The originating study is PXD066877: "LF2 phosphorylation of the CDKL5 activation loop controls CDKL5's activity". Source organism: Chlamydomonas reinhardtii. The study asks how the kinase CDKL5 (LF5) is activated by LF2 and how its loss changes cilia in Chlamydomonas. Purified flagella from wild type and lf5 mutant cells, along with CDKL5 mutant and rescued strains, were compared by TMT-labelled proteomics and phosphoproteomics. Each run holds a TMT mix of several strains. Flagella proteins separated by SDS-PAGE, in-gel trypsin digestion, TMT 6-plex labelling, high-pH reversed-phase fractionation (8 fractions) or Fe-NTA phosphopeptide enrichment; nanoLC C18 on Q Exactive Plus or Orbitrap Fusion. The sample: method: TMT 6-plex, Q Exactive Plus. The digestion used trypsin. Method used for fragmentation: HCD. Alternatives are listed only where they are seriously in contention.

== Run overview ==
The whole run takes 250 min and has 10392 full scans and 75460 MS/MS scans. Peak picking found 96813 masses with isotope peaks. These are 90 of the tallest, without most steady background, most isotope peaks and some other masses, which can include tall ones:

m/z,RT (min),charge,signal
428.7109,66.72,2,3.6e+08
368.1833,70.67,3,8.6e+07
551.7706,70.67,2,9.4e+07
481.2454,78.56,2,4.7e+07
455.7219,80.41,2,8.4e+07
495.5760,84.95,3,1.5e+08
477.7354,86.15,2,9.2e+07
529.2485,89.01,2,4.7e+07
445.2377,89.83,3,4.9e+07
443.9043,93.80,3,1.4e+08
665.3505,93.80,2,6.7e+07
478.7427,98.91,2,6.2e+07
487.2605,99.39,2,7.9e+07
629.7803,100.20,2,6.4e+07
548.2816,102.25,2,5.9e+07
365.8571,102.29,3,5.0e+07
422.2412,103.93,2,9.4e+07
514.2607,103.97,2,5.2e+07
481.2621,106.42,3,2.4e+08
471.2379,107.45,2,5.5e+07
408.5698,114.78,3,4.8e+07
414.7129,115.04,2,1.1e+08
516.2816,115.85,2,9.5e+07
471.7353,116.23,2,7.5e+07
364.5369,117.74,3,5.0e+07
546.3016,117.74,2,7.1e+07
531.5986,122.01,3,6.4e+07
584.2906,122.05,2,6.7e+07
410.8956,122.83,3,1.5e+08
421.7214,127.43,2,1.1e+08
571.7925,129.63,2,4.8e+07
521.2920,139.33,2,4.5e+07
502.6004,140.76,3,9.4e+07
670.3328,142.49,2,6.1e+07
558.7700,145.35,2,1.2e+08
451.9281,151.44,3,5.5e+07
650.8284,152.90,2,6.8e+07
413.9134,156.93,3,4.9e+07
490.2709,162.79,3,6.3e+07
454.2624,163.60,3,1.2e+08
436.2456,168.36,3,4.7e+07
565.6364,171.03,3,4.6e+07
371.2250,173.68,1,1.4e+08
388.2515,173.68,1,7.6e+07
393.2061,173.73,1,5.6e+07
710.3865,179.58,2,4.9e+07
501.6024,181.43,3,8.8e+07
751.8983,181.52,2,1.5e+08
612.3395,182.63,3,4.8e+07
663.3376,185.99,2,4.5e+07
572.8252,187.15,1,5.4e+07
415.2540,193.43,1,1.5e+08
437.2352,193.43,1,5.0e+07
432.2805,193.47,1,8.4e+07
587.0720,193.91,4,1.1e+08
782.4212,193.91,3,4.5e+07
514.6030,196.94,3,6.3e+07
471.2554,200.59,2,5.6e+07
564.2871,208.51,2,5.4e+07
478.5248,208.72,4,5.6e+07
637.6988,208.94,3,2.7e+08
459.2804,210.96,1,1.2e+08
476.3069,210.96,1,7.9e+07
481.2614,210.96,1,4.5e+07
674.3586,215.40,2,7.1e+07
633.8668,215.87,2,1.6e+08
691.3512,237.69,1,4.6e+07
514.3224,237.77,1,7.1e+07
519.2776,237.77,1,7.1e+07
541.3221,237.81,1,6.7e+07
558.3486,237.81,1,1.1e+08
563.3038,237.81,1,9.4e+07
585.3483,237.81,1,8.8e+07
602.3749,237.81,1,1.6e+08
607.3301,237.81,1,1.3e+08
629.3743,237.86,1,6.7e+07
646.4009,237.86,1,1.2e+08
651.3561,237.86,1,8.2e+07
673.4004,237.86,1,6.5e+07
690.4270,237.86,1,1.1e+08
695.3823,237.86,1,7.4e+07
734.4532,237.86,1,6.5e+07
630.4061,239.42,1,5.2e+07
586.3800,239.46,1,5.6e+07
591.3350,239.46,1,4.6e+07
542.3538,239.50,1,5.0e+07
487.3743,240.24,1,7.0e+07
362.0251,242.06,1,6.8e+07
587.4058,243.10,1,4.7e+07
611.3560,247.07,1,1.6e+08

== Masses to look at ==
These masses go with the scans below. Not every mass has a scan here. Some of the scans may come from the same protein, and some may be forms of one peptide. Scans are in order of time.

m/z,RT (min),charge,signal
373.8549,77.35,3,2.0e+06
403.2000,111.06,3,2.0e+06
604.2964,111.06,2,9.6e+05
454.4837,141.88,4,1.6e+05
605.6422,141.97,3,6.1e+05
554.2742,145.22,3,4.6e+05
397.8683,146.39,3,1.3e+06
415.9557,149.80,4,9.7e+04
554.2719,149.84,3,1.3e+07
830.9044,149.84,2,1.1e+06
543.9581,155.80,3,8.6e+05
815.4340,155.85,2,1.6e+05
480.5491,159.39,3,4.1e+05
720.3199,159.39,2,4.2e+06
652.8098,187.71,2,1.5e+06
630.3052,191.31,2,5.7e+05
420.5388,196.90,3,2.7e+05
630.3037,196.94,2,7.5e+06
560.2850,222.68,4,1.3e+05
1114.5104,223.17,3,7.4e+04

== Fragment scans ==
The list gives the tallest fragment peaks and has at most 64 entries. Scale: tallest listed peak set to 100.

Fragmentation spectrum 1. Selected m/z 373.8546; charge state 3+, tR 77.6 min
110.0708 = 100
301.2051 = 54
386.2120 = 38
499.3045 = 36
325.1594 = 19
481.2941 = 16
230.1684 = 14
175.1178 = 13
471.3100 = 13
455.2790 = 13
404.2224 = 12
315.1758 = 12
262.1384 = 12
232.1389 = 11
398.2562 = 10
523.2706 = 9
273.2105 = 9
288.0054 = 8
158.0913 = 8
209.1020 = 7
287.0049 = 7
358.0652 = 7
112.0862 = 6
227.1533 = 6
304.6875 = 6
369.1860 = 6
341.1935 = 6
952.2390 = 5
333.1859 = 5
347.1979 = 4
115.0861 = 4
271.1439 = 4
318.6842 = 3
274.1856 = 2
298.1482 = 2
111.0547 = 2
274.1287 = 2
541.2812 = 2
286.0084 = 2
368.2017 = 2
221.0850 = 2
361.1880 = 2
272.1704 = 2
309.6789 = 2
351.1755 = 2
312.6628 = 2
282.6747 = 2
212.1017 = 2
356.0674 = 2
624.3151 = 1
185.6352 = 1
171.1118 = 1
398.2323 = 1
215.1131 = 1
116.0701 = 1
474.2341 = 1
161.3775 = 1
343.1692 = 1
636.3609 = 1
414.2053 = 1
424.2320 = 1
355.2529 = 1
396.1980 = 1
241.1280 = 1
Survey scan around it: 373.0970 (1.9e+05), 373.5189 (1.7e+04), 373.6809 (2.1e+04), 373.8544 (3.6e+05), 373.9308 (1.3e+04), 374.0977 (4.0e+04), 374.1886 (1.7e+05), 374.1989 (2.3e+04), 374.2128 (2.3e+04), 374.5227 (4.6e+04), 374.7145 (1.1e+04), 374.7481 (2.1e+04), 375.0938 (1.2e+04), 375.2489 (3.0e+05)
Match: (+229.16)-APT(+79.97)HATGR (55%); (+229.16)-APTHAT(+79.97)GR (45%)
These differ only in where the modification sits.
Protein: EF-hand domain-containing protein (CHLRE_01g051050v5, A8HNF2)
Assignments (best match): {"175.12": "y1", "232.14": "y2", "333.19": "y3", "404.22": "y4", "541.28": "y5", "271.14": "y5++", "301.21": "b1", "398.26": "b2", "158.09": "y1-NH3", "215.11": "y2-NH3", "315.18": "y3-H2O", "386.21": "y4-H2O", "523.27": "y5-H2O", "262.14": "y5-H2O++", "624.32": "y6-H3PO4", "312.66": "y6-H3PO4++", "361.19": "y7-H3PO4++", "481.29": "b3-H3PO4", "309.68": "b4-H3PO4++", "424.23": "b7-H3PO4++", "273.21": "a1", "341.19": "parent-H3PO4+++", "209.10": "internal-HA", "110.07": "imm. H", "112.09": "imm. R-NH3", "230.17": "whole tag"}

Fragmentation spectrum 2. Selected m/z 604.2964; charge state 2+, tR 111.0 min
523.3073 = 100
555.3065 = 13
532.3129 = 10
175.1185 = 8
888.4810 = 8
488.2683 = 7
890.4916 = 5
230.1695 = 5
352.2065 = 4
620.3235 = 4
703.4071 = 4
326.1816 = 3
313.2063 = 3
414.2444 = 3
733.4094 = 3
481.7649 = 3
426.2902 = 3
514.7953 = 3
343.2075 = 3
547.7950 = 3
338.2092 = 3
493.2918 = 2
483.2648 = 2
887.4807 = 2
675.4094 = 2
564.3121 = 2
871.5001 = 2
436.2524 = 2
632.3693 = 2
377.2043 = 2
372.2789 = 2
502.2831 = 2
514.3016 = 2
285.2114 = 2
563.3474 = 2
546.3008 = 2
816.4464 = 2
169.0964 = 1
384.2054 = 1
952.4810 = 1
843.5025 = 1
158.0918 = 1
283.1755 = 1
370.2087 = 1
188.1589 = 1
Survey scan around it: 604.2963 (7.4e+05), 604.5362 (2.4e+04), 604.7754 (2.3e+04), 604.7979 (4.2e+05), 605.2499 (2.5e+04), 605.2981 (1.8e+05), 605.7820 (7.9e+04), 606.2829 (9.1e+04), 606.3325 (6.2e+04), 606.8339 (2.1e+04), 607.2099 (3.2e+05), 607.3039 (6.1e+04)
Match: (+229.16)-M(+15.99)LHS(+79.97)APAR (99%)
Protein: EF-hand domain-containing protein (CHLRE_01g051050v5, A8HNF2)
Assignments: {"175.12": "y1", "343.21": "y3", "414.24": "y4", "377.20": "b1", "158.09": "y1-NH3", "326.18": "y3-NH3", "483.26": "y5-H3PO4", "620.32": "y6-H3PO4", "733.41": "y7-H3PO4", "426.29": "b2-CH4SO", "563.35": "b3-CH4SO", "384.21": "b5-H3PO4++", "555.31": "parent-H3PO4++", "230.17": "whole tag"}

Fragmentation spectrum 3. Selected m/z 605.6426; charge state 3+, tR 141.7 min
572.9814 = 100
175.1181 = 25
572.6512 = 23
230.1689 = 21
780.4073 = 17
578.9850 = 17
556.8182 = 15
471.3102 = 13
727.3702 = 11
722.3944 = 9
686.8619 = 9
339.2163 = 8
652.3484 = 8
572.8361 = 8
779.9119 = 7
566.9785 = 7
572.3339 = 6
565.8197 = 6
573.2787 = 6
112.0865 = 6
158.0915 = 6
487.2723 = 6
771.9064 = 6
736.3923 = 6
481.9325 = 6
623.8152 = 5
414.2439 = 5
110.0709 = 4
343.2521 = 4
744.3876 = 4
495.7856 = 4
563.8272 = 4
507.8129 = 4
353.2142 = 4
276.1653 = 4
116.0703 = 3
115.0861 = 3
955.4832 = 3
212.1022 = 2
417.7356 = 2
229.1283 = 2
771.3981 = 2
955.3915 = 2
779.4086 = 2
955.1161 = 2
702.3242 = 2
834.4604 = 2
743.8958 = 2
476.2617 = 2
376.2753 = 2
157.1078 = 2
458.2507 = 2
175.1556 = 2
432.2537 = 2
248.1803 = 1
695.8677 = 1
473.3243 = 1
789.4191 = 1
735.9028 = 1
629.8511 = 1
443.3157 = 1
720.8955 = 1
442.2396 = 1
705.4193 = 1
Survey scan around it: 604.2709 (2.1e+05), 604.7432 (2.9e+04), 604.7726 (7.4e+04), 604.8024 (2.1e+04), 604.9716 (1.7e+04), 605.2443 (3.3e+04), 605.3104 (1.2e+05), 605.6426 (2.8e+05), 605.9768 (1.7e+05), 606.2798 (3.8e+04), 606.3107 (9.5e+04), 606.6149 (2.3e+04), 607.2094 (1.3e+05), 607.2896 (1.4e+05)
Match: (+229.16)-LQPHERPTDS(+79.97)VAR (90%); (+229.16)-LQPHERPT(+79.97)DSVAR (10%)
These differ only in where the modification sits.
Protein: EF-hand domain-containing protein (CHLRE_01g051050v5, A8HNF2)
Assignments (best match): {"175.12": "y1", "343.25": "b1", "471.31": "b2", "705.42": "b4", "353.21": "b4++", "834.46": "b5", "417.74": "b5++", "495.79": "b6++", "652.35": "b9++", "157.11": "y1-H2O", "158.09": "y1-NH3", "229.13": "y2-NH3", "414.24": "y4-H3PO4", "727.37": "y7-H3PO4", "442.24": "y8-H3PO4++", "623.82": "y11-H3PO4++", "487.27": "b6-NH3++", "686.86": "b10-H3PO4++", "736.39": "b11-H3PO4++", "771.91": "b12-H3PO4++", "443.32": "a2", "572.98": "parent-H3PO4+++", "110.07": "imm. H", "112.09": "imm. R-NH3", "230.17": "whole tag"}

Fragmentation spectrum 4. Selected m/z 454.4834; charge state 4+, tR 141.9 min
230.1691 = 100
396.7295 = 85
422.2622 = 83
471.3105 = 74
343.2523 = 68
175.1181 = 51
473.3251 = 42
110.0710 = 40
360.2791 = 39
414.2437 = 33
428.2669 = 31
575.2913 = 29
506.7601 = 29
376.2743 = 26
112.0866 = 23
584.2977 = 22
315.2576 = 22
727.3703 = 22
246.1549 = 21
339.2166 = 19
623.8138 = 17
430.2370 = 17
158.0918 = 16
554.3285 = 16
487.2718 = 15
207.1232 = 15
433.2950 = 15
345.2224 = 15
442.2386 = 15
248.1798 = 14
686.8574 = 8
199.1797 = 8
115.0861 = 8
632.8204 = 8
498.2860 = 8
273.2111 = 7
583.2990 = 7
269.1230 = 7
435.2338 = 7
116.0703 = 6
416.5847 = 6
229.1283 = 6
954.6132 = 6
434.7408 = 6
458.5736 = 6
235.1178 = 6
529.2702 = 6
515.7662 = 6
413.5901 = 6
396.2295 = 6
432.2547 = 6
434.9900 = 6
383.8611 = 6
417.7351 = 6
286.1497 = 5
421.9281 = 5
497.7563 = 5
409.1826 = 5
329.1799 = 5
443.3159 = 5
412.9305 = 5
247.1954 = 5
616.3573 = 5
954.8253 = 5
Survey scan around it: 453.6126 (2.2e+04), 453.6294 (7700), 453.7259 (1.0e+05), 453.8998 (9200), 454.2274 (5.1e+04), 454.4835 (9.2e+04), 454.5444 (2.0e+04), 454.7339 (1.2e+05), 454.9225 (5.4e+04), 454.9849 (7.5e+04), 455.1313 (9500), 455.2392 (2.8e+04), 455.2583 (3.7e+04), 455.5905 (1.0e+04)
Same neutral mass as scan 3, at another charge and at about the same time. The peaks in common include scan 3's b1, b2, b5++ and y1.
Match: (+229.16)-LQPHERPTDS(+79.97)VAR (85%); (+229.16)-LQPHERPT(+79.97)DSVAR (15%)
These differ only in where the modification sits.
Protein: EF-hand domain-containing protein (CHLRE_01g051050v5, A8HNF2)
Assignments (best match): {"175.12": "y1", "246.15": "y2", "345.22": "y3", "343.25": "b1", "471.31": "b2", "417.74": "b5++", "435.23": "b9+++", "158.09": "y1-NH3", "229.13": "y2-NH3", "414.24": "y4-H3PO4", "529.27": "y5-H3PO4", "727.37": "y7-H3PO4", "442.24": "y8-H3PO4++", "506.76": "y9-H3PO4++", "575.29": "y10-H3PO4++", "623.81": "y11-H3PO4++", "487.27": "b6-NH3++", "686.86": "b10-H3PO4++", "315.26": "a1", "443.32": "a2", "207.12": "internal-PH-CO", "235.12": "internal-PH", "286.15": "internal-ER", "110.07": "imm. H", "112.09": "imm. R-NH3", "230.17": "whole tag"}

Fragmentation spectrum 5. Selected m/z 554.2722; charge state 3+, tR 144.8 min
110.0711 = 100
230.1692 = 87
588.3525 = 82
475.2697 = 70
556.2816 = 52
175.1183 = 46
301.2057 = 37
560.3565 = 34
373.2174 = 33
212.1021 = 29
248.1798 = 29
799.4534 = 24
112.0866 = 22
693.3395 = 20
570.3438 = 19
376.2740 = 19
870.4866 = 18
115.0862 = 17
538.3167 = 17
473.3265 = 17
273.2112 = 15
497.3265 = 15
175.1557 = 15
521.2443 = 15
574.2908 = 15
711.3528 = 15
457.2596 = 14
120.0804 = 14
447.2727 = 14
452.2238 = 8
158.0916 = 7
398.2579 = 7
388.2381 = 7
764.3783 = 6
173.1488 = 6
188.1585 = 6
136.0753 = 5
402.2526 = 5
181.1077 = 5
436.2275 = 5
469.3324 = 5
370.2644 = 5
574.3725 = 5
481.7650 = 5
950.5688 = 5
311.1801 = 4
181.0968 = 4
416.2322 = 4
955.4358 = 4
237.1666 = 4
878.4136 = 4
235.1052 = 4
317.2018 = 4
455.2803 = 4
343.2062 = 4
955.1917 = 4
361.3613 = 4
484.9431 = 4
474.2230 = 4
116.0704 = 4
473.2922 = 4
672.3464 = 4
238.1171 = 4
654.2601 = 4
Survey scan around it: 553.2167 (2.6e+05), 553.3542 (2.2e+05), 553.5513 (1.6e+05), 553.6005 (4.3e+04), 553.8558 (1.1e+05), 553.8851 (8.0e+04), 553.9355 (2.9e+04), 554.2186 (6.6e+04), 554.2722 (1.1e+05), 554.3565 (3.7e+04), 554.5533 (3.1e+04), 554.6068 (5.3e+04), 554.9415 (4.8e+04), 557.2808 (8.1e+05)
Match: (+229.16)-SASLPNAHGGS(+79.97)PTR (98%)
Protein: EF-hand domain-containing protein (CHLRE_01g051050v5, A8HNF2)
Assignments: {"175.12": "y1", "373.22": "y3", "654.26": "y6", "317.20": "b1", "388.24": "b2", "475.27": "b3", "588.35": "b4", "799.45": "b6", "870.49": "b7", "158.09": "y1-NH3", "556.28": "y6-H3PO4", "693.34": "y7-H3PO4", "764.38": "y8-H3PO4", "878.41": "y9-H3PO4", "457.26": "b3-H2O", "570.34": "b4-H2O", "447.27": "a3", "560.36": "a4", "212.10": "internal-PN", "110.07": "imm. H", "112.09": "imm. R-NH3", "230.17": "whole tag"}

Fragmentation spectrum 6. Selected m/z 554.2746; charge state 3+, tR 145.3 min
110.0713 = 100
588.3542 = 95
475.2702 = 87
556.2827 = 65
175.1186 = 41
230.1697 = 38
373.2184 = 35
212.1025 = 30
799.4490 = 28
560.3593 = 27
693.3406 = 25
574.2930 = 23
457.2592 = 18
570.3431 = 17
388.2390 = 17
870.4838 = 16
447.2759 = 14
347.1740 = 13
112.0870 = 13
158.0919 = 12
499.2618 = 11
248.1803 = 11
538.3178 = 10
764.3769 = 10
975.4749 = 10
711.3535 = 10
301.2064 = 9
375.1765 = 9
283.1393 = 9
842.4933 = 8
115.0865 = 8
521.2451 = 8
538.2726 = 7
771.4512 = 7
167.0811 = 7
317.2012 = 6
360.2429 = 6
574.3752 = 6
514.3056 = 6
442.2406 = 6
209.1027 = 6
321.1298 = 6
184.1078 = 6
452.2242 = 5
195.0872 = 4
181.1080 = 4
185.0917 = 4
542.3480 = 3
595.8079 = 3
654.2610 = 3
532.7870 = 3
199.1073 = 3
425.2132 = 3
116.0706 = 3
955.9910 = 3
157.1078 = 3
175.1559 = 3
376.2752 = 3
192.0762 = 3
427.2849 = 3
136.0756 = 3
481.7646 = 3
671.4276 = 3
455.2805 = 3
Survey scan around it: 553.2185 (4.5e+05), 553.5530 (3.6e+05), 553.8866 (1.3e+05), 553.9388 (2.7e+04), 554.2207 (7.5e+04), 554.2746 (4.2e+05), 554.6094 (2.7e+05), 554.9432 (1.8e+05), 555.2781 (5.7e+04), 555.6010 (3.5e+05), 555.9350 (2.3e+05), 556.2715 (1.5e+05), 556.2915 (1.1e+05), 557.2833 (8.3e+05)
The same precursor as scan 5. The peaks in common include that scan's b2, b3, b4, b6, b7, y1, y3 and y6.
Match: (+229.16)-SASLPNAHGGS(+79.97)PTR (99%)
Protein: EF-hand domain-containing protein (CHLRE_01g051050v5, A8HNF2)
Assignments: {"175.12": "y1", "373.22": "y3", "654.26": "y6", "317.20": "b1", "388.24": "b2", "475.27": "b3", "588.35": "b4", "799.45": "b6", "870.48": "b7", "532.79": "b9++", "157.11": "y1-H2O", "158.09": "y1-NH3", "442.24": "y4-H3PO4", "499.26": "y5-H3PO4", "556.28": "y6-H3PO4", "693.34": "y7-H3PO4", "347.17": "y7-H3PO4++", "764.38": "y8-H3PO4", "975.47": "y10-H3PO4", "457.26": "b3-H2O", "570.34": "b4-H2O", "595.81": "b11-H3PO4++", "360.24": "a2", "447.28": "a3", "560.36": "a4", "771.45": "a6", "842.49": "a7", "181.11": "internal-AH-CO", "184.11": "internal-PN-CO", "195.09": "internal-HG", "199.11": "internal-PT", "209.10": "internal-AH", "212.10": "internal-PN", "283.14": "internal-PNA", "110.07": "imm. H", "112.09": "imm. R-NH3", "230.17": "whole tag"}

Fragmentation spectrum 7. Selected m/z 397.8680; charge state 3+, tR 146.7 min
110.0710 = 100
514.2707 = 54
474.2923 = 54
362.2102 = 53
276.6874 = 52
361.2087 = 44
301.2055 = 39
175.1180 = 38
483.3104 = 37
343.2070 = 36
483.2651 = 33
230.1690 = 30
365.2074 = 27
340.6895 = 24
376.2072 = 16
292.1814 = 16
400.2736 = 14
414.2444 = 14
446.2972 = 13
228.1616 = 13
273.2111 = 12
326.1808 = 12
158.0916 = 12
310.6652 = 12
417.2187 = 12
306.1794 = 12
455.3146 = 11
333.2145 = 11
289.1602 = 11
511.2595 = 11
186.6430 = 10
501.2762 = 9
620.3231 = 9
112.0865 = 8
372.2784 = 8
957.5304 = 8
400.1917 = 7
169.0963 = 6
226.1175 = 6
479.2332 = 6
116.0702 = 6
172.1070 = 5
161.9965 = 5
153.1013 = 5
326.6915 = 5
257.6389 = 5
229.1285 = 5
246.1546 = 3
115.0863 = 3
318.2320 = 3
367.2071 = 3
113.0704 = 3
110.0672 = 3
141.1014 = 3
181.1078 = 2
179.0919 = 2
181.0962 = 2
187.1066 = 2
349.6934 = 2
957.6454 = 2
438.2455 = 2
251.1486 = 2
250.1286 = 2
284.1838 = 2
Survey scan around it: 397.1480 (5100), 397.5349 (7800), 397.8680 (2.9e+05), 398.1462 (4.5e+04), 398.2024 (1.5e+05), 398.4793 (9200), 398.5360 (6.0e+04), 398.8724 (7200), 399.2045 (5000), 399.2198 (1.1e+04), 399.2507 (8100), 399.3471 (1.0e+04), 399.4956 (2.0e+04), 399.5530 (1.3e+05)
Against scan 2, this peptide measures about 16.00 Da lighter. The peaks in common include that scan's y1, y3 and y4. Shifted by that mass: scan 2's b1 to 361.21.
Match: (+229.16)-MLHS(+79.97)APAR (99%)
Protein: EF-hand domain-containing protein (CHLRE_01g051050v5, A8HNF2)
Assignments: {"175.12": "y1", "246.15": "y2", "343.21": "y3", "172.11": "y3++", "414.24": "y4", "361.21": "b1", "474.29": "b2", "306.18": "b3++", "158.09": "y1-NH3", "229.13": "y2-NH3", "326.18": "y3-NH3", "483.27": "y5-H3PO4", "620.32": "y6-H3PO4", "310.67": "y6-H3PO4++", "367.21": "y7-H3PO4++", "340.69": "b4-H3PO4++", "376.21": "b5-H3PO4++", "333.21": "a1", "446.30": "a2", "365.21": "parent-H3PO4+++", "141.10": "internal-AP-CO", "169.10": "internal-AP", "251.15": "internal-LH", "110.07": "imm. H", "112.09": "imm. R-NH3", "230.17": "whole tag"}

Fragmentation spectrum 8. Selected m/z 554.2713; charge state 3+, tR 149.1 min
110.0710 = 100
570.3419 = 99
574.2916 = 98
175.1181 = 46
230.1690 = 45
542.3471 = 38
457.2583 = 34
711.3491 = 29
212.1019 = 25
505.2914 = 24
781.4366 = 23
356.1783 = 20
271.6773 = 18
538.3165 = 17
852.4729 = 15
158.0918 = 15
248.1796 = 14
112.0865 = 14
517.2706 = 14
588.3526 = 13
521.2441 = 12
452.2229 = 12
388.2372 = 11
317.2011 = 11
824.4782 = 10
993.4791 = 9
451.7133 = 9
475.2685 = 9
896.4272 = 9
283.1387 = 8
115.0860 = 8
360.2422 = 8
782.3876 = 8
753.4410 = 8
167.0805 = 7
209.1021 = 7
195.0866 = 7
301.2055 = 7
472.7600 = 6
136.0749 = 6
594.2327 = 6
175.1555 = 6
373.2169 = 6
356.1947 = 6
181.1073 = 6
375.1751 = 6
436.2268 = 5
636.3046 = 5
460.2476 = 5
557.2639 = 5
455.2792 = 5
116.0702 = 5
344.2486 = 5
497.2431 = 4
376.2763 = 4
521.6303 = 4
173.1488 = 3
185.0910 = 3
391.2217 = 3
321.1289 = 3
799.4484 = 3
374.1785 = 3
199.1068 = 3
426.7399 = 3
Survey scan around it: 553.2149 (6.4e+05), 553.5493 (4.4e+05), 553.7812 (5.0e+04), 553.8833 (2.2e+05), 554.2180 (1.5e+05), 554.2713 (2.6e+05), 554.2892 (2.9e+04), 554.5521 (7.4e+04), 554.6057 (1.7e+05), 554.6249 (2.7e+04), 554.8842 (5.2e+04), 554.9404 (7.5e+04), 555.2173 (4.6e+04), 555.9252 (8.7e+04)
The same precursor as scan 5, but 4 min later. A modification may sit on another residue here, which would move the fragments between the two sites. The peaks in common include scan 5's b1, b2, y1 and y3.
Match: (+229.16)-SAS(+79.97)LPNAHGGSPTR (99%)
Protein: EF-hand domain-containing protein (CHLRE_01g051050v5, A8HNF2)
Assignments: {"175.12": "y1", "373.22": "y3", "460.25": "y4", "517.27": "y5", "574.29": "y6", "711.35": "y7", "356.18": "y7++", "782.39": "y8", "896.43": "y9", "993.48": "y10", "497.24": "y10++", "317.20": "b1", "388.24": "b2", "158.09": "y1-NH3", "356.19": "y3-NH3", "557.26": "y6-NH3", "457.26": "b3-H3PO4", "570.34": "b4-H3PO4", "781.44": "b6-H3PO4", "852.47": "b7-H3PO4", "360.24": "a2", "167.08": "internal-SP-H2O", "181.11": "internal-AH-CO", "185.09": "internal-SP", "195.09": "internal-HG", "199.11": "internal-PT", "209.10": "internal-AH", "212.10": "internal-PN", "283.14": "internal-PNA", "110.07": "imm. H", "112.09": "imm. R-NH3", "230.17": "whole tag"}

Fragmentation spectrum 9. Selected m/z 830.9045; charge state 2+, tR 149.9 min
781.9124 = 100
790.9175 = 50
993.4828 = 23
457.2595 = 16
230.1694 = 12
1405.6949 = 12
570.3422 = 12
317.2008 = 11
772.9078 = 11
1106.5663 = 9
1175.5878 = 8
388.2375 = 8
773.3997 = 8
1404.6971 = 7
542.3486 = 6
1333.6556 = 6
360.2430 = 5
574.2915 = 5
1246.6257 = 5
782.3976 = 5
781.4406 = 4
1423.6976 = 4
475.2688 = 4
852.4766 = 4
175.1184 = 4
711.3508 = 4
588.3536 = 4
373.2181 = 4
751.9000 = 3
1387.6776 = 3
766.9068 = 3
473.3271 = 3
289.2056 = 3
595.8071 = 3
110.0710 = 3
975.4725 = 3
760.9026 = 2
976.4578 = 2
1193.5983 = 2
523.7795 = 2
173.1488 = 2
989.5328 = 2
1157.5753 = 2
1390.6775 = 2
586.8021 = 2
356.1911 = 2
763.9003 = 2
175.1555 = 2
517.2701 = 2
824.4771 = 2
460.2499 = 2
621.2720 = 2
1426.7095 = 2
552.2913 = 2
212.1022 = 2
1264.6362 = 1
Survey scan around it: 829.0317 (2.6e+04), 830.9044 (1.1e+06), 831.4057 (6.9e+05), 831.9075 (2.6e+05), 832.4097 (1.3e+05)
Same neutral mass as scan 5, at another charge, but 5 min later. A modification may sit on another residue here, which would move the fragments between the two sites. The peaks in common include that scan's b1, b2, y1 and y3.
Match: (+229.16)-SAS(+79.97)LPNAHGGSPTR (98%)
Protein: EF-hand domain-containing protein (CHLRE_01g051050v5, A8HNF2)
Assignments: {"175.12": "y1", "373.22": "y3", "460.25": "y4", "517.27": "y5", "574.29": "y6", "711.35": "y7", "993.48": "y10", "1106.57": "y11", "317.20": "b1", "388.24": "b2", "356.19": "y3-NH3", "975.47": "y10-H2O", "976.46": "y10-NH3", "1175.59": "y12-H3PO4", "1246.63": "y13-H3PO4", "457.26": "b3-H3PO4", "570.34": "b4-H3PO4", "781.44": "b6-H3PO4", "852.48": "b7-H3PO4", "989.53": "b8-H3PO4", "523.78": "b9-H3PO4++", "552.29": "b10-H3PO4++", "595.81": "b11-H3PO4++", "289.21": "a1", "360.24": "a2", "781.91": "parent-H3PO4++", "212.10": "internal-PN", "110.07": "imm. H", "230.17": "whole tag"}

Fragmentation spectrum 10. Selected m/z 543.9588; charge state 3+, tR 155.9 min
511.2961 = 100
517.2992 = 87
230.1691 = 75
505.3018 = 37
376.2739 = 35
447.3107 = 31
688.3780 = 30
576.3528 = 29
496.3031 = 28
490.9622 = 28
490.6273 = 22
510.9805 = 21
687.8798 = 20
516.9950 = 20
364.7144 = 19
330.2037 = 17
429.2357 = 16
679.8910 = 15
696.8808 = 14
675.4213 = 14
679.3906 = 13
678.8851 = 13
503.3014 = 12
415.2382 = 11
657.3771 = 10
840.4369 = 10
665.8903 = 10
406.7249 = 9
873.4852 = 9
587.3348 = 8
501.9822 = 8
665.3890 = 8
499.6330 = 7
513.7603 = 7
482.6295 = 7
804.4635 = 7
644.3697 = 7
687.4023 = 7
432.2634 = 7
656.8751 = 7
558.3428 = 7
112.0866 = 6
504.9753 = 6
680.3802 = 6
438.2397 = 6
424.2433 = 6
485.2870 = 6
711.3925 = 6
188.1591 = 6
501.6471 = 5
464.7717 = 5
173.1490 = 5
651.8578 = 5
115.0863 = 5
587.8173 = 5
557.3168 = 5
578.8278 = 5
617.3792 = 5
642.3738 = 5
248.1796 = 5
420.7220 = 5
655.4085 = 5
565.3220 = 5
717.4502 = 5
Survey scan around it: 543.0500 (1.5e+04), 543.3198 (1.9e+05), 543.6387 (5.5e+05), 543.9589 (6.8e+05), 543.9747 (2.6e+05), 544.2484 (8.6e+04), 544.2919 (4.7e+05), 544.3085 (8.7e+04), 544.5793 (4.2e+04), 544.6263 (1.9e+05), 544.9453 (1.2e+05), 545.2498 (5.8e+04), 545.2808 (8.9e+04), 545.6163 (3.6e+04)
Match: (+229.16)-TTARS(+79.97)EVEAK(+229.16) (99%)
Protein: EF-hand domain-containing protein (CHLRE_01g051050v5, A8HNF2)
Assignments: {"376.27": "y1", "447.31": "y2", "576.35": "y3", "675.42": "y4", "804.46": "y5", "432.26": "b2", "503.30": "b3", "330.20": "b4++", "558.34": "y3-H2O", "873.49": "y6-H3PO4", "485.29": "b3-H2O", "642.37": "b4-NH3", "364.71": "b5-H3PO4++", "429.24": "b6-H3PO4++", "511.30": "parent-H3PO4+++", "112.09": "imm. R-NH3", "230.17": "whole tag"}

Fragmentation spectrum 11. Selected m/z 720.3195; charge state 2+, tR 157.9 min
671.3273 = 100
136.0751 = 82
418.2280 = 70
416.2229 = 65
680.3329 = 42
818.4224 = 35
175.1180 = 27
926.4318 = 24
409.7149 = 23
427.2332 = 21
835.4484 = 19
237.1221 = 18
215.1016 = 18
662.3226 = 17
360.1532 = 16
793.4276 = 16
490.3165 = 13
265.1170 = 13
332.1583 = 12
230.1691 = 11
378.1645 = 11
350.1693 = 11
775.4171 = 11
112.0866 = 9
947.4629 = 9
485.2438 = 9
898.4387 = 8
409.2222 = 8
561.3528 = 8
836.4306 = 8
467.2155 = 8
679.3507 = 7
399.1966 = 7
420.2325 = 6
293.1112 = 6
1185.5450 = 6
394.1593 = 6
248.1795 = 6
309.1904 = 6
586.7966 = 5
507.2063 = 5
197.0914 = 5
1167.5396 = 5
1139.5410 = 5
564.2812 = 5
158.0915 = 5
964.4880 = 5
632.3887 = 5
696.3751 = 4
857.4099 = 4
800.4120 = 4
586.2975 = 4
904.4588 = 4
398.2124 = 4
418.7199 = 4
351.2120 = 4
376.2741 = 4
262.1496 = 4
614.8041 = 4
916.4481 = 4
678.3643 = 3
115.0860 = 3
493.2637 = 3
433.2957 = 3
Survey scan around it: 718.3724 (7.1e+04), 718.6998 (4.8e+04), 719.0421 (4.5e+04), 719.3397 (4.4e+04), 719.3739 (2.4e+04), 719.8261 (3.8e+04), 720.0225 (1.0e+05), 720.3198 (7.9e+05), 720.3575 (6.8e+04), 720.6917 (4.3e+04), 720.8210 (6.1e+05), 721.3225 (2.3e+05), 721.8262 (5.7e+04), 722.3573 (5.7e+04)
Match: (+42.01)-ATYEPPRS(+79.97)PGSR (99%)
Protein: EF-hand domain-containing protein (CHLRE_01g051050v5, A8HNF2)
Assignments: {"175.12": "y1", "262.15": "y2", "416.22": "y4", "467.22": "y8++", "215.10": "b2", "378.16": "b3", "507.21": "b4", "857.41": "b7", "158.09": "y1-NH3", "398.21": "y4-H2O", "399.20": "y4-NH3", "485.24": "y5-H3PO4", "835.45": "y8-H3PO4", "418.23": "y8-H3PO4++", "964.49": "y9-H3PO4", "564.28": "y10-H3PO4++", "614.80": "y11-H3PO4++", "197.09": "b2-H2O", "360.15": "b3-H2O", "926.43": "b8-H3PO4", "1167.54": "b11-H3PO4", "350.17": "a3", "671.33": "parent-H3PO4++", "237.12": "internal-TY-CO", "265.12": "internal-TY", "293.11": "internal-YE", "351.21": "internal-PPR", "394.16": "internal-TYE", "112.09": "imm. R-NH3", "136.08": "imm. Y"}

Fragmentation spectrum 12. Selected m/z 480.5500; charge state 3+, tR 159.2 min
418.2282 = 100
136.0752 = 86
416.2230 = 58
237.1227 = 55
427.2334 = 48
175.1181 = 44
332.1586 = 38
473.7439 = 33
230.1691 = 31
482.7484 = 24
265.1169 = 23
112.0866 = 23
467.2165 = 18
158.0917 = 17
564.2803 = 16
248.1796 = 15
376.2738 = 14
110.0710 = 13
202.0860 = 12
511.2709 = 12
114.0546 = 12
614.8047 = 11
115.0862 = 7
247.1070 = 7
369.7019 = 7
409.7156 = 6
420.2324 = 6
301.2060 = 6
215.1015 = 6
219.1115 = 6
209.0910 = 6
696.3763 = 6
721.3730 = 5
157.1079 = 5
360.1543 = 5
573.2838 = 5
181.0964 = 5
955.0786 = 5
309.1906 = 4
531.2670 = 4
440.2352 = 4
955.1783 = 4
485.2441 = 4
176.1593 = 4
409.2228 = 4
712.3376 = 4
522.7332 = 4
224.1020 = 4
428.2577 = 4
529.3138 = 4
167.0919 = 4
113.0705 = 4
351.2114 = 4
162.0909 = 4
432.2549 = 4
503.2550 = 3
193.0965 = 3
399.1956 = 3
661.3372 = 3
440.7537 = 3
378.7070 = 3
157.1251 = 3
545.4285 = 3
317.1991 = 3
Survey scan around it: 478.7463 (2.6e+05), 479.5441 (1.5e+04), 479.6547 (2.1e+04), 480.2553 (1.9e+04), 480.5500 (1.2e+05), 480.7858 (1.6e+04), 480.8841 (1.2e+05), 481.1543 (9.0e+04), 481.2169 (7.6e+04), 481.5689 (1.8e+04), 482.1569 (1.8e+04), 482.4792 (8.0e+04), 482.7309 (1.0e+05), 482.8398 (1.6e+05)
Same neutral mass as scan 11, in a different charge state. Recurring here: scan 11's b2, y1, y4 and y8++.
Match: (+42.01)-ATYEPPRS(+79.97)PGSR (99%)
Protein: EF-hand domain-containing protein (CHLRE_01g051050v5, A8HNF2)
Assignments: {"175.12": "y1", "416.22": "y4", "467.22": "y8++", "114.05": "b1", "215.10": "b2", "157.11": "y1-H2O", "158.09": "y1-NH3", "399.20": "y4-NH3", "485.24": "y5-H3PO4", "369.70": "y7-H3PO4++", "418.23": "y8-H3PO4++", "482.75": "y9-H3PO4++", "522.73": "y9-H2O++", "564.28": "y10-H3PO4++", "614.80": "y11-H3PO4++", "360.15": "b3-H2O", "237.12": "internal-TY-CO", "247.11": "internal-TY-H2O", "265.12": "internal-TY", "351.21": "internal-PPR", "112.09": "imm. R-NH3", "136.08": "imm. Y"}

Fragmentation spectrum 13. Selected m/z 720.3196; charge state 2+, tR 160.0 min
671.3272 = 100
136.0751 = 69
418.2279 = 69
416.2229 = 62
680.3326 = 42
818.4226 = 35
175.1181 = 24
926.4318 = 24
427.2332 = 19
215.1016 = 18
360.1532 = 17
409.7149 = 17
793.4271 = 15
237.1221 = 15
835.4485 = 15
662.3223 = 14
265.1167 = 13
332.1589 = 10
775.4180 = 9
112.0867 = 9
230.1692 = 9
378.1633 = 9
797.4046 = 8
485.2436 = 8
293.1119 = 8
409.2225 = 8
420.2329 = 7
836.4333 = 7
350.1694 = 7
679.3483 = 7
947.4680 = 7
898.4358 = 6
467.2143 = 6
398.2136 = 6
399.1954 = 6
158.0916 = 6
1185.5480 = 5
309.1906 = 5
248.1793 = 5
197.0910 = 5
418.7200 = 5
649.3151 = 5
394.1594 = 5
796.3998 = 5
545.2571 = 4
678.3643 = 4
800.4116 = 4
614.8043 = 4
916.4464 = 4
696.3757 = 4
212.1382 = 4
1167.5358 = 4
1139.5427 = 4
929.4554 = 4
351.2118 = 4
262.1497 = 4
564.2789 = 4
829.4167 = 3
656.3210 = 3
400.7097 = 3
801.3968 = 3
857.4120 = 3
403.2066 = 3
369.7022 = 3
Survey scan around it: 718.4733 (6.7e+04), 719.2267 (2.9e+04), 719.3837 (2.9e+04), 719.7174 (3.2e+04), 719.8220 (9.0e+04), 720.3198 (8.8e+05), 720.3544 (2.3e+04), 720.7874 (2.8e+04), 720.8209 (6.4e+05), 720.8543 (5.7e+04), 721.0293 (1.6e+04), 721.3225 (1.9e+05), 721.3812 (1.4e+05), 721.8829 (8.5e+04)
The same precursor as scan 11, but 2 min later. The peaks in common include scan 11's b2, b3, b7, y1, y2, y4 and y8++.
Match: (+42.01)-ATYEPPRS(+79.97)PGSR (99%)
Protein: EF-hand domain-containing protein (CHLRE_01g051050v5, A8HNF2)
Assignments: {"175.12": "y1", "262.15": "y2", "416.22": "y4", "467.21": "y8++", "215.10": "b2", "378.16": "b3", "857.41": "b7", "158.09": "y1-NH3", "398.21": "y4-H2O", "399.20": "y4-NH3", "485.24": "y5-H3PO4", "369.70": "y7-H3PO4++", "835.45": "y8-H3PO4", "418.23": "y8-H3PO4++", "564.28": "y10-H3PO4++", "614.80": "y11-H3PO4++", "197.09": "b2-H2O", "360.15": "b3-H2O", "926.43": "b8-H3PO4", "1167.54": "b11-H3PO4", "350.17": "a3", "829.42": "a7", "671.33": "parent-H3PO4++", "237.12": "internal-TY-CO", "265.12": "internal-TY", "293.11": "internal-YE", "351.21": "internal-PPR", "394.16": "internal-TYE", "112.09": "imm. R-NH3", "136.08": "imm. Y"}

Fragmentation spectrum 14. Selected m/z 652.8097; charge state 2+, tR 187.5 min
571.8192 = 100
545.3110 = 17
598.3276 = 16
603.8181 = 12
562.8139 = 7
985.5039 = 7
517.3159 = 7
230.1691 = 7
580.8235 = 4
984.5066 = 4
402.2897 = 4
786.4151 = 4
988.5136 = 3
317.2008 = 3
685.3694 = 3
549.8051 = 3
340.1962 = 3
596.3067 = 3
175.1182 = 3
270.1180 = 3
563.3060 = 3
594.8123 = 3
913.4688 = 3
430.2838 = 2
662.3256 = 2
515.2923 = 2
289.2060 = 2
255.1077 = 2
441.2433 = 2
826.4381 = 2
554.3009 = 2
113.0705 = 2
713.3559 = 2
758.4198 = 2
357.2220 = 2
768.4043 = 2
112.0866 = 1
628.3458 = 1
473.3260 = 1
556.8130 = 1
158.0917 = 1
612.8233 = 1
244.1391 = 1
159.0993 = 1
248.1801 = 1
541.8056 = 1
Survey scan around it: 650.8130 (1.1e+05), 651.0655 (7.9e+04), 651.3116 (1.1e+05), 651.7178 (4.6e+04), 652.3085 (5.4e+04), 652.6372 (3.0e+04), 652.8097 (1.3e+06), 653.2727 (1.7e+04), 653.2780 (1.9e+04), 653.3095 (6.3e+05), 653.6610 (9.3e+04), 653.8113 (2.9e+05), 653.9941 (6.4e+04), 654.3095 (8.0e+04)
Match: (+229.16)-SIDM(+15.99)GTLS(+79.97)R (95%)
Protein: EF-hand domain-containing protein (CHLRE_01g051050v5, A8HNF2)
Assignments: {"175.12": "y1", "317.20": "b1", "430.28": "b2", "545.31": "b3", "158.09": "y1-NH3", "244.14": "y2-H3PO4", "357.22": "y3-H3PO4", "270.12": "y4-NH3++", "515.29": "y5-H3PO4", "662.33": "y6-H3PO4", "628.35": "b4-CH4SO", "685.37": "b5-CH4SO", "786.42": "b6-CH4SO", "289.21": "a1", "402.29": "a2", "517.32": "a3", "603.82": "parent-H3PO4++", "112.09": "imm. R-NH3", "230.17": "whole tag"}

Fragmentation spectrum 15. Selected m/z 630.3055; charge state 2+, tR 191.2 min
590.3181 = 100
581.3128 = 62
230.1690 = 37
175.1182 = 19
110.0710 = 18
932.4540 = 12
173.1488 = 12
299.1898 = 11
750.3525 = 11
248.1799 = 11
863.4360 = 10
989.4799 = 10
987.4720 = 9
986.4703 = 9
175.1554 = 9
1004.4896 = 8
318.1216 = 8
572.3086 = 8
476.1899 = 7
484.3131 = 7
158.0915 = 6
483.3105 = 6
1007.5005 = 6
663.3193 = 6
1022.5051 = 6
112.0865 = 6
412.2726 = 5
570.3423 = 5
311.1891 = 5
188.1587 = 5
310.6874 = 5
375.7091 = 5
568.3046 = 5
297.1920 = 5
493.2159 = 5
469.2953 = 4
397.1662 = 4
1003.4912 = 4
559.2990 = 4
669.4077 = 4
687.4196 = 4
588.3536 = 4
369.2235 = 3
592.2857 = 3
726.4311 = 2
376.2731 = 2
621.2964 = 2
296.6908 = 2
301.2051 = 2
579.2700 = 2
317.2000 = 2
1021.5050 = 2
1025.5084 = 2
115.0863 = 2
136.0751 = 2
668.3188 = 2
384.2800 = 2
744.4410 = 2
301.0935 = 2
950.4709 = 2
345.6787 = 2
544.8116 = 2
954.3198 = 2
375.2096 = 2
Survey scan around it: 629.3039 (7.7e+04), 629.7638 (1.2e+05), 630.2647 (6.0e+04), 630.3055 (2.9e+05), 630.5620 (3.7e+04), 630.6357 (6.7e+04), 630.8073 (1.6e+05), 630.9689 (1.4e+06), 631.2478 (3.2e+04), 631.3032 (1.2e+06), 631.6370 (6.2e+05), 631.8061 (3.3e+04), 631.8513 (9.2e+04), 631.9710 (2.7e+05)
Match: (+229.16)-S(+79.97)LSAVGTC(+57.02)R (99%)
Protein: EF-hand domain-containing protein (CHLRE_01g051050v5, A8HNF2)
Assignments: {"175.12": "y1", "493.22": "y4", "592.29": "y5", "663.32": "y6", "750.35": "y7", "863.44": "y8", "397.17": "b1", "668.32": "b4", "158.09": "y1-NH3", "318.12": "y2-NH3", "476.19": "y4-NH3", "412.27": "b2-H3PO4", "579.27": "b3-H2O", "570.34": "b4-H3PO4", "669.41": "b5-H3PO4", "726.43": "b6-H3PO4", "581.31": "parent-H3PO4++", "621.30": "parent-H2O++", "112.09": "imm. R-NH3", "230.17": "whole tag"}

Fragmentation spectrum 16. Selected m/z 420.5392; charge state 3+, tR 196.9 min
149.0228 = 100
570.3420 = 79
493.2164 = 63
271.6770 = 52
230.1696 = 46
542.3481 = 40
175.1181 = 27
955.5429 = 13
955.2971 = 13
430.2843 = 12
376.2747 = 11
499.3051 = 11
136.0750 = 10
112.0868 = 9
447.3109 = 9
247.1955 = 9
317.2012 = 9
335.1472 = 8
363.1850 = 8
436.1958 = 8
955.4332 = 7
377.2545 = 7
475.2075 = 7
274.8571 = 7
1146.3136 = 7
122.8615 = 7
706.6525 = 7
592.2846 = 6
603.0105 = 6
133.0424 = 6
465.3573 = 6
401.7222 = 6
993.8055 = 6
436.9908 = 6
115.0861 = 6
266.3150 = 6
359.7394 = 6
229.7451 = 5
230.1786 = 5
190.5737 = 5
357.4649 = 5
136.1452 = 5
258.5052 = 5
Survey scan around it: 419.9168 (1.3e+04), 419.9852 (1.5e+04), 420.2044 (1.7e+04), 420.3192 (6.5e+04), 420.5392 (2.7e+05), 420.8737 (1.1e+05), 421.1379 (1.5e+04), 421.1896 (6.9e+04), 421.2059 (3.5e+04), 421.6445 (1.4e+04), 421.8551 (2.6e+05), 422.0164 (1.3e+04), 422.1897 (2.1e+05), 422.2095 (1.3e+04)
The same neutral mass as scan 15, in a different charge state, but 6 min later. A modification may sit on another residue here, which would move the fragments between the two sites. The peaks in common include that scan's y1, y4 and y5.
Match: (+229.16)-SLS(+79.97)AVGTC(+57.02)R (99%)
Protein: EF-hand domain-containing protein (CHLRE_01g051050v5, A8HNF2)
Assignments: {"175.12": "y1", "335.15": "y2", "436.20": "y3", "493.22": "y4", "592.28": "y5", "317.20": "b1", "430.28": "b2", "475.21": "y4-H2O", "499.31": "b3-H3PO4", "570.34": "b4-H3PO4", "112.09": "imm. R-NH3", "133.04": "imm. C(cam)", "230.17": "whole tag"}

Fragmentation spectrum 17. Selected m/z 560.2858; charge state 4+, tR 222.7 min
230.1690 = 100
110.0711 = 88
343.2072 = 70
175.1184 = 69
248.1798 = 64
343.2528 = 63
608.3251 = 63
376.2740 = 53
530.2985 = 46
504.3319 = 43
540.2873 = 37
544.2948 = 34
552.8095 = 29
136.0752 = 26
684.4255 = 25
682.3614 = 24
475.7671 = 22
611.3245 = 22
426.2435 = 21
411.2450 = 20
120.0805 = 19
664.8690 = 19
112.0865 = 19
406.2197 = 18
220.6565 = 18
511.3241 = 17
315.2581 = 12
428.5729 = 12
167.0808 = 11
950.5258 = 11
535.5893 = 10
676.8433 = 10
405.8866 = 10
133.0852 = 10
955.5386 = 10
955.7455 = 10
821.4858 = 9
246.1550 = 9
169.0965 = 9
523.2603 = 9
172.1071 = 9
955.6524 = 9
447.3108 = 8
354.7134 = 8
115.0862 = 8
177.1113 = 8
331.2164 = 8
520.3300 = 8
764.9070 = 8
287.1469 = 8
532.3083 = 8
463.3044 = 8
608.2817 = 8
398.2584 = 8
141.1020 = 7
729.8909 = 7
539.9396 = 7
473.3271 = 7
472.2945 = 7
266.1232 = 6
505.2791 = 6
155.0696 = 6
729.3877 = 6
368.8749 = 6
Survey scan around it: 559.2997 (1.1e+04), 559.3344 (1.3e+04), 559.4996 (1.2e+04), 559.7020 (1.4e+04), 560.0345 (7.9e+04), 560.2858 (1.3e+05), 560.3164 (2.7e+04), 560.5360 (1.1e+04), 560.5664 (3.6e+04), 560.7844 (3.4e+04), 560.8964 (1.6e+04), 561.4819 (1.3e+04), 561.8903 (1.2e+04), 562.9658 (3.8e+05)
Match: (+229.16)-LPPFHEHQLEAANT(+79.97)PAR isolated at M+1 (99%)
Protein: EF-hand domain-containing protein (CHLRE_01g051050v5, A8HNF2)
Assignments: {"175.12": "y1", "246.16": "y2", "343.21": "y3", "172.11": "y3++", "343.25": "b1", "684.43": "b4", "821.49": "b5", "411.25": "b5++", "950.53": "b6", "475.77": "b6++", "544.29": "b7++", "608.33": "b8++", "405.89": "b8+++", "664.87": "b9++", "729.39": "b10++", "764.91": "b11++", "426.24": "y4-H3PO4", "540.29": "y5-H3PO4", "611.32": "y6-H3PO4", "682.36": "y7-H3PO4", "315.26": "a1", "141.10": "internal-PA-CO", "169.10": "internal-PA", "266.12": "internal-HQ", "608.28": "internal-PPFHE", "110.07": "imm. H", "112.09": "imm. R-NH3", "120.08": "imm. F", "230.17": "whole tag", "406.22": "b8+++ isotope", "729.89": "b10++ isotope"}

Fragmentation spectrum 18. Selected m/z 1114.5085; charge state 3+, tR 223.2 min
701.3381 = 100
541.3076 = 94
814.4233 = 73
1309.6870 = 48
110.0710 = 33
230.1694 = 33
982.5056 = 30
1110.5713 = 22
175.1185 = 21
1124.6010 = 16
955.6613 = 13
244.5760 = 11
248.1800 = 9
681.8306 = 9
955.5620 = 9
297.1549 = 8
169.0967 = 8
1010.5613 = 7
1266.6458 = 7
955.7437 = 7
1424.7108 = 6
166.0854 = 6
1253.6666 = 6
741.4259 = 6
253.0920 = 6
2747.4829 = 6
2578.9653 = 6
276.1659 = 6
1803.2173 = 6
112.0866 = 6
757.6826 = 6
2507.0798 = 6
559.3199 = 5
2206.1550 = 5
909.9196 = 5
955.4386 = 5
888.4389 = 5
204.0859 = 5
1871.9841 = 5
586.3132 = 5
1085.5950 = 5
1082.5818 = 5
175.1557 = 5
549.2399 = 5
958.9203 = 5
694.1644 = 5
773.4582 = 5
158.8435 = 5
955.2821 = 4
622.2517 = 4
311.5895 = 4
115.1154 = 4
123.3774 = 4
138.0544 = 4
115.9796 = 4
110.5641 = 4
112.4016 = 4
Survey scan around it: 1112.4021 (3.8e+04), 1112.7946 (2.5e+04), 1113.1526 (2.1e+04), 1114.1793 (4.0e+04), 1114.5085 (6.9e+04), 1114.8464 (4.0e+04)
Match: (+229.16)-AGNNDLPAQHDNNNNN(+0.98)GGAGGPAT(+79.97)SLPSVTR isolated at M+1 (85%); anything else (15%)
Protein: EF-hand domain-containing protein (CHLRE_01g051050v5, A8HNF2)
Assignments: {"175.12": "y1", "276.17": "y2", "559.32": "y5", "586.31": "b4", "701.34": "b5", "814.42": "b6", "982.51": "b8", "1110.57": "b9", "681.83": "b11++", "909.92": "b15++", "541.31": "y5-H2O", "741.43": "y7-H2O", "1010.56": "y10-H3PO4", "1124.60": "y12-H3PO4", "1309.69": "y15-H3PO4", "1424.71": "y16-H3PO4", "958.92": "b16-NH3++", "1082.58": "a9", "169.10": "internal-PA", "253.09": "internal-HD", "297.15": "internal-PAQ", "549.24": "internal-PAQHD", "110.07": "imm. H", "112.09": "imm. R-NH3", "230.17": "whole tag"}

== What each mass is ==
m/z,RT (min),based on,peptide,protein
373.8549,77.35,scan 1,(+229.16)-APT(+79.97)HATGR (site uncertain),EF-hand domain-containing protein (A8HNF2)
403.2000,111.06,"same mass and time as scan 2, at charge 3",(+229.16)-M(+15.99)LHS(+79.97)APAR,EF-hand domain-containing protein (A8HNF2)
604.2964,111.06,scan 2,(+229.16)-M(+15.99)LHS(+79.97)APAR,EF-hand domain-containing protein (A8HNF2)
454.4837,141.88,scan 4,(+229.16)-LQPHERPTDS(+79.97)VAR (site uncertain),EF-hand domain-containing protein (A8HNF2)
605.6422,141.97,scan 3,(+229.16)-LQPHERPTDS(+79.97)VAR (site uncertain),EF-hand domain-containing protein (A8HNF2)
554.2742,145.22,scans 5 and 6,(+229.16)-SASLPNAHGGS(+79.97)PTR,EF-hand domain-containing protein (A8HNF2)
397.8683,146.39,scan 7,(+229.16)-MLHS(+79.97)APAR,EF-hand domain-containing protein (A8HNF2)
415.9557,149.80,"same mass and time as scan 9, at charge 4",(+229.16)-SAS(+79.97)LPNAHGGSPTR,EF-hand domain-containing protein (A8HNF2)
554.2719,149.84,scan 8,(+229.16)-SAS(+79.97)LPNAHGGSPTR,EF-hand domain-containing protein (A8HNF2)
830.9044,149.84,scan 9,(+229.16)-SAS(+79.97)LPNAHGGSPTR,EF-hand domain-containing protein (A8HNF2)
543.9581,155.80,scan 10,(+229.16)-TTARS(+79.97)EVEAK(+229.16),EF-hand domain-containing protein (A8HNF2)
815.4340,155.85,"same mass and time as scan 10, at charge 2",(+229.16)-TTARS(+79.97)EVEAK(+229.16),EF-hand domain-containing protein (A8HNF2)
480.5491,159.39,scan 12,(+42.01)-ATYEPPRS(+79.97)PGSR,EF-hand domain-containing protein (A8HNF2)
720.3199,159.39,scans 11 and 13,(+42.01)-ATYEPPRS(+79.97)PGSR,EF-hand domain-containing protein (A8HNF2)
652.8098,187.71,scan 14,(+229.16)-SIDM(+15.99)GTLS(+79.97)R,EF-hand domain-containing protein (A8HNF2)
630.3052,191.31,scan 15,(+229.16)-S(+79.97)LSAVGTC(+57.02)R,EF-hand domain-containing protein (A8HNF2)
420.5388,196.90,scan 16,(+229.16)-SLS(+79.97)AVGTC(+57.02)R,EF-hand domain-containing protein (A8HNF2)
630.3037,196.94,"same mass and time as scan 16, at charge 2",(+229.16)-SLS(+79.97)AVGTC(+57.02)R,EF-hand domain-containing protein (A8HNF2)
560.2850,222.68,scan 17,(+229.16)-LPPFHEHQLEAANT(+79.97)PAR isolated at M+1,EF-hand domain-containing protein (A8HNF2)
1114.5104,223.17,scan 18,(+229.16)-AGNNDLPAQHDNNNNN(+0.98)GGAGGPAT(+79.97)SLPSVTR isolated at M+1,EF-hand domain-containing protein (A8HNF2)

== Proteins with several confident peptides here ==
- Scans 1, 2, 3, 4, 5, 6, 7, 8, 9, 10, 11, 12, 13, 14, 15, 16, 17 and 18: 10 peptides of EF-hand domain-containing protein (CHLRE_01g051050v5, A8HNF2). These scans cover residues 2-13, 52-64, 422-429, 461-469, 529-582, 606-613, 681-690 and 739-755 of its 758 residues.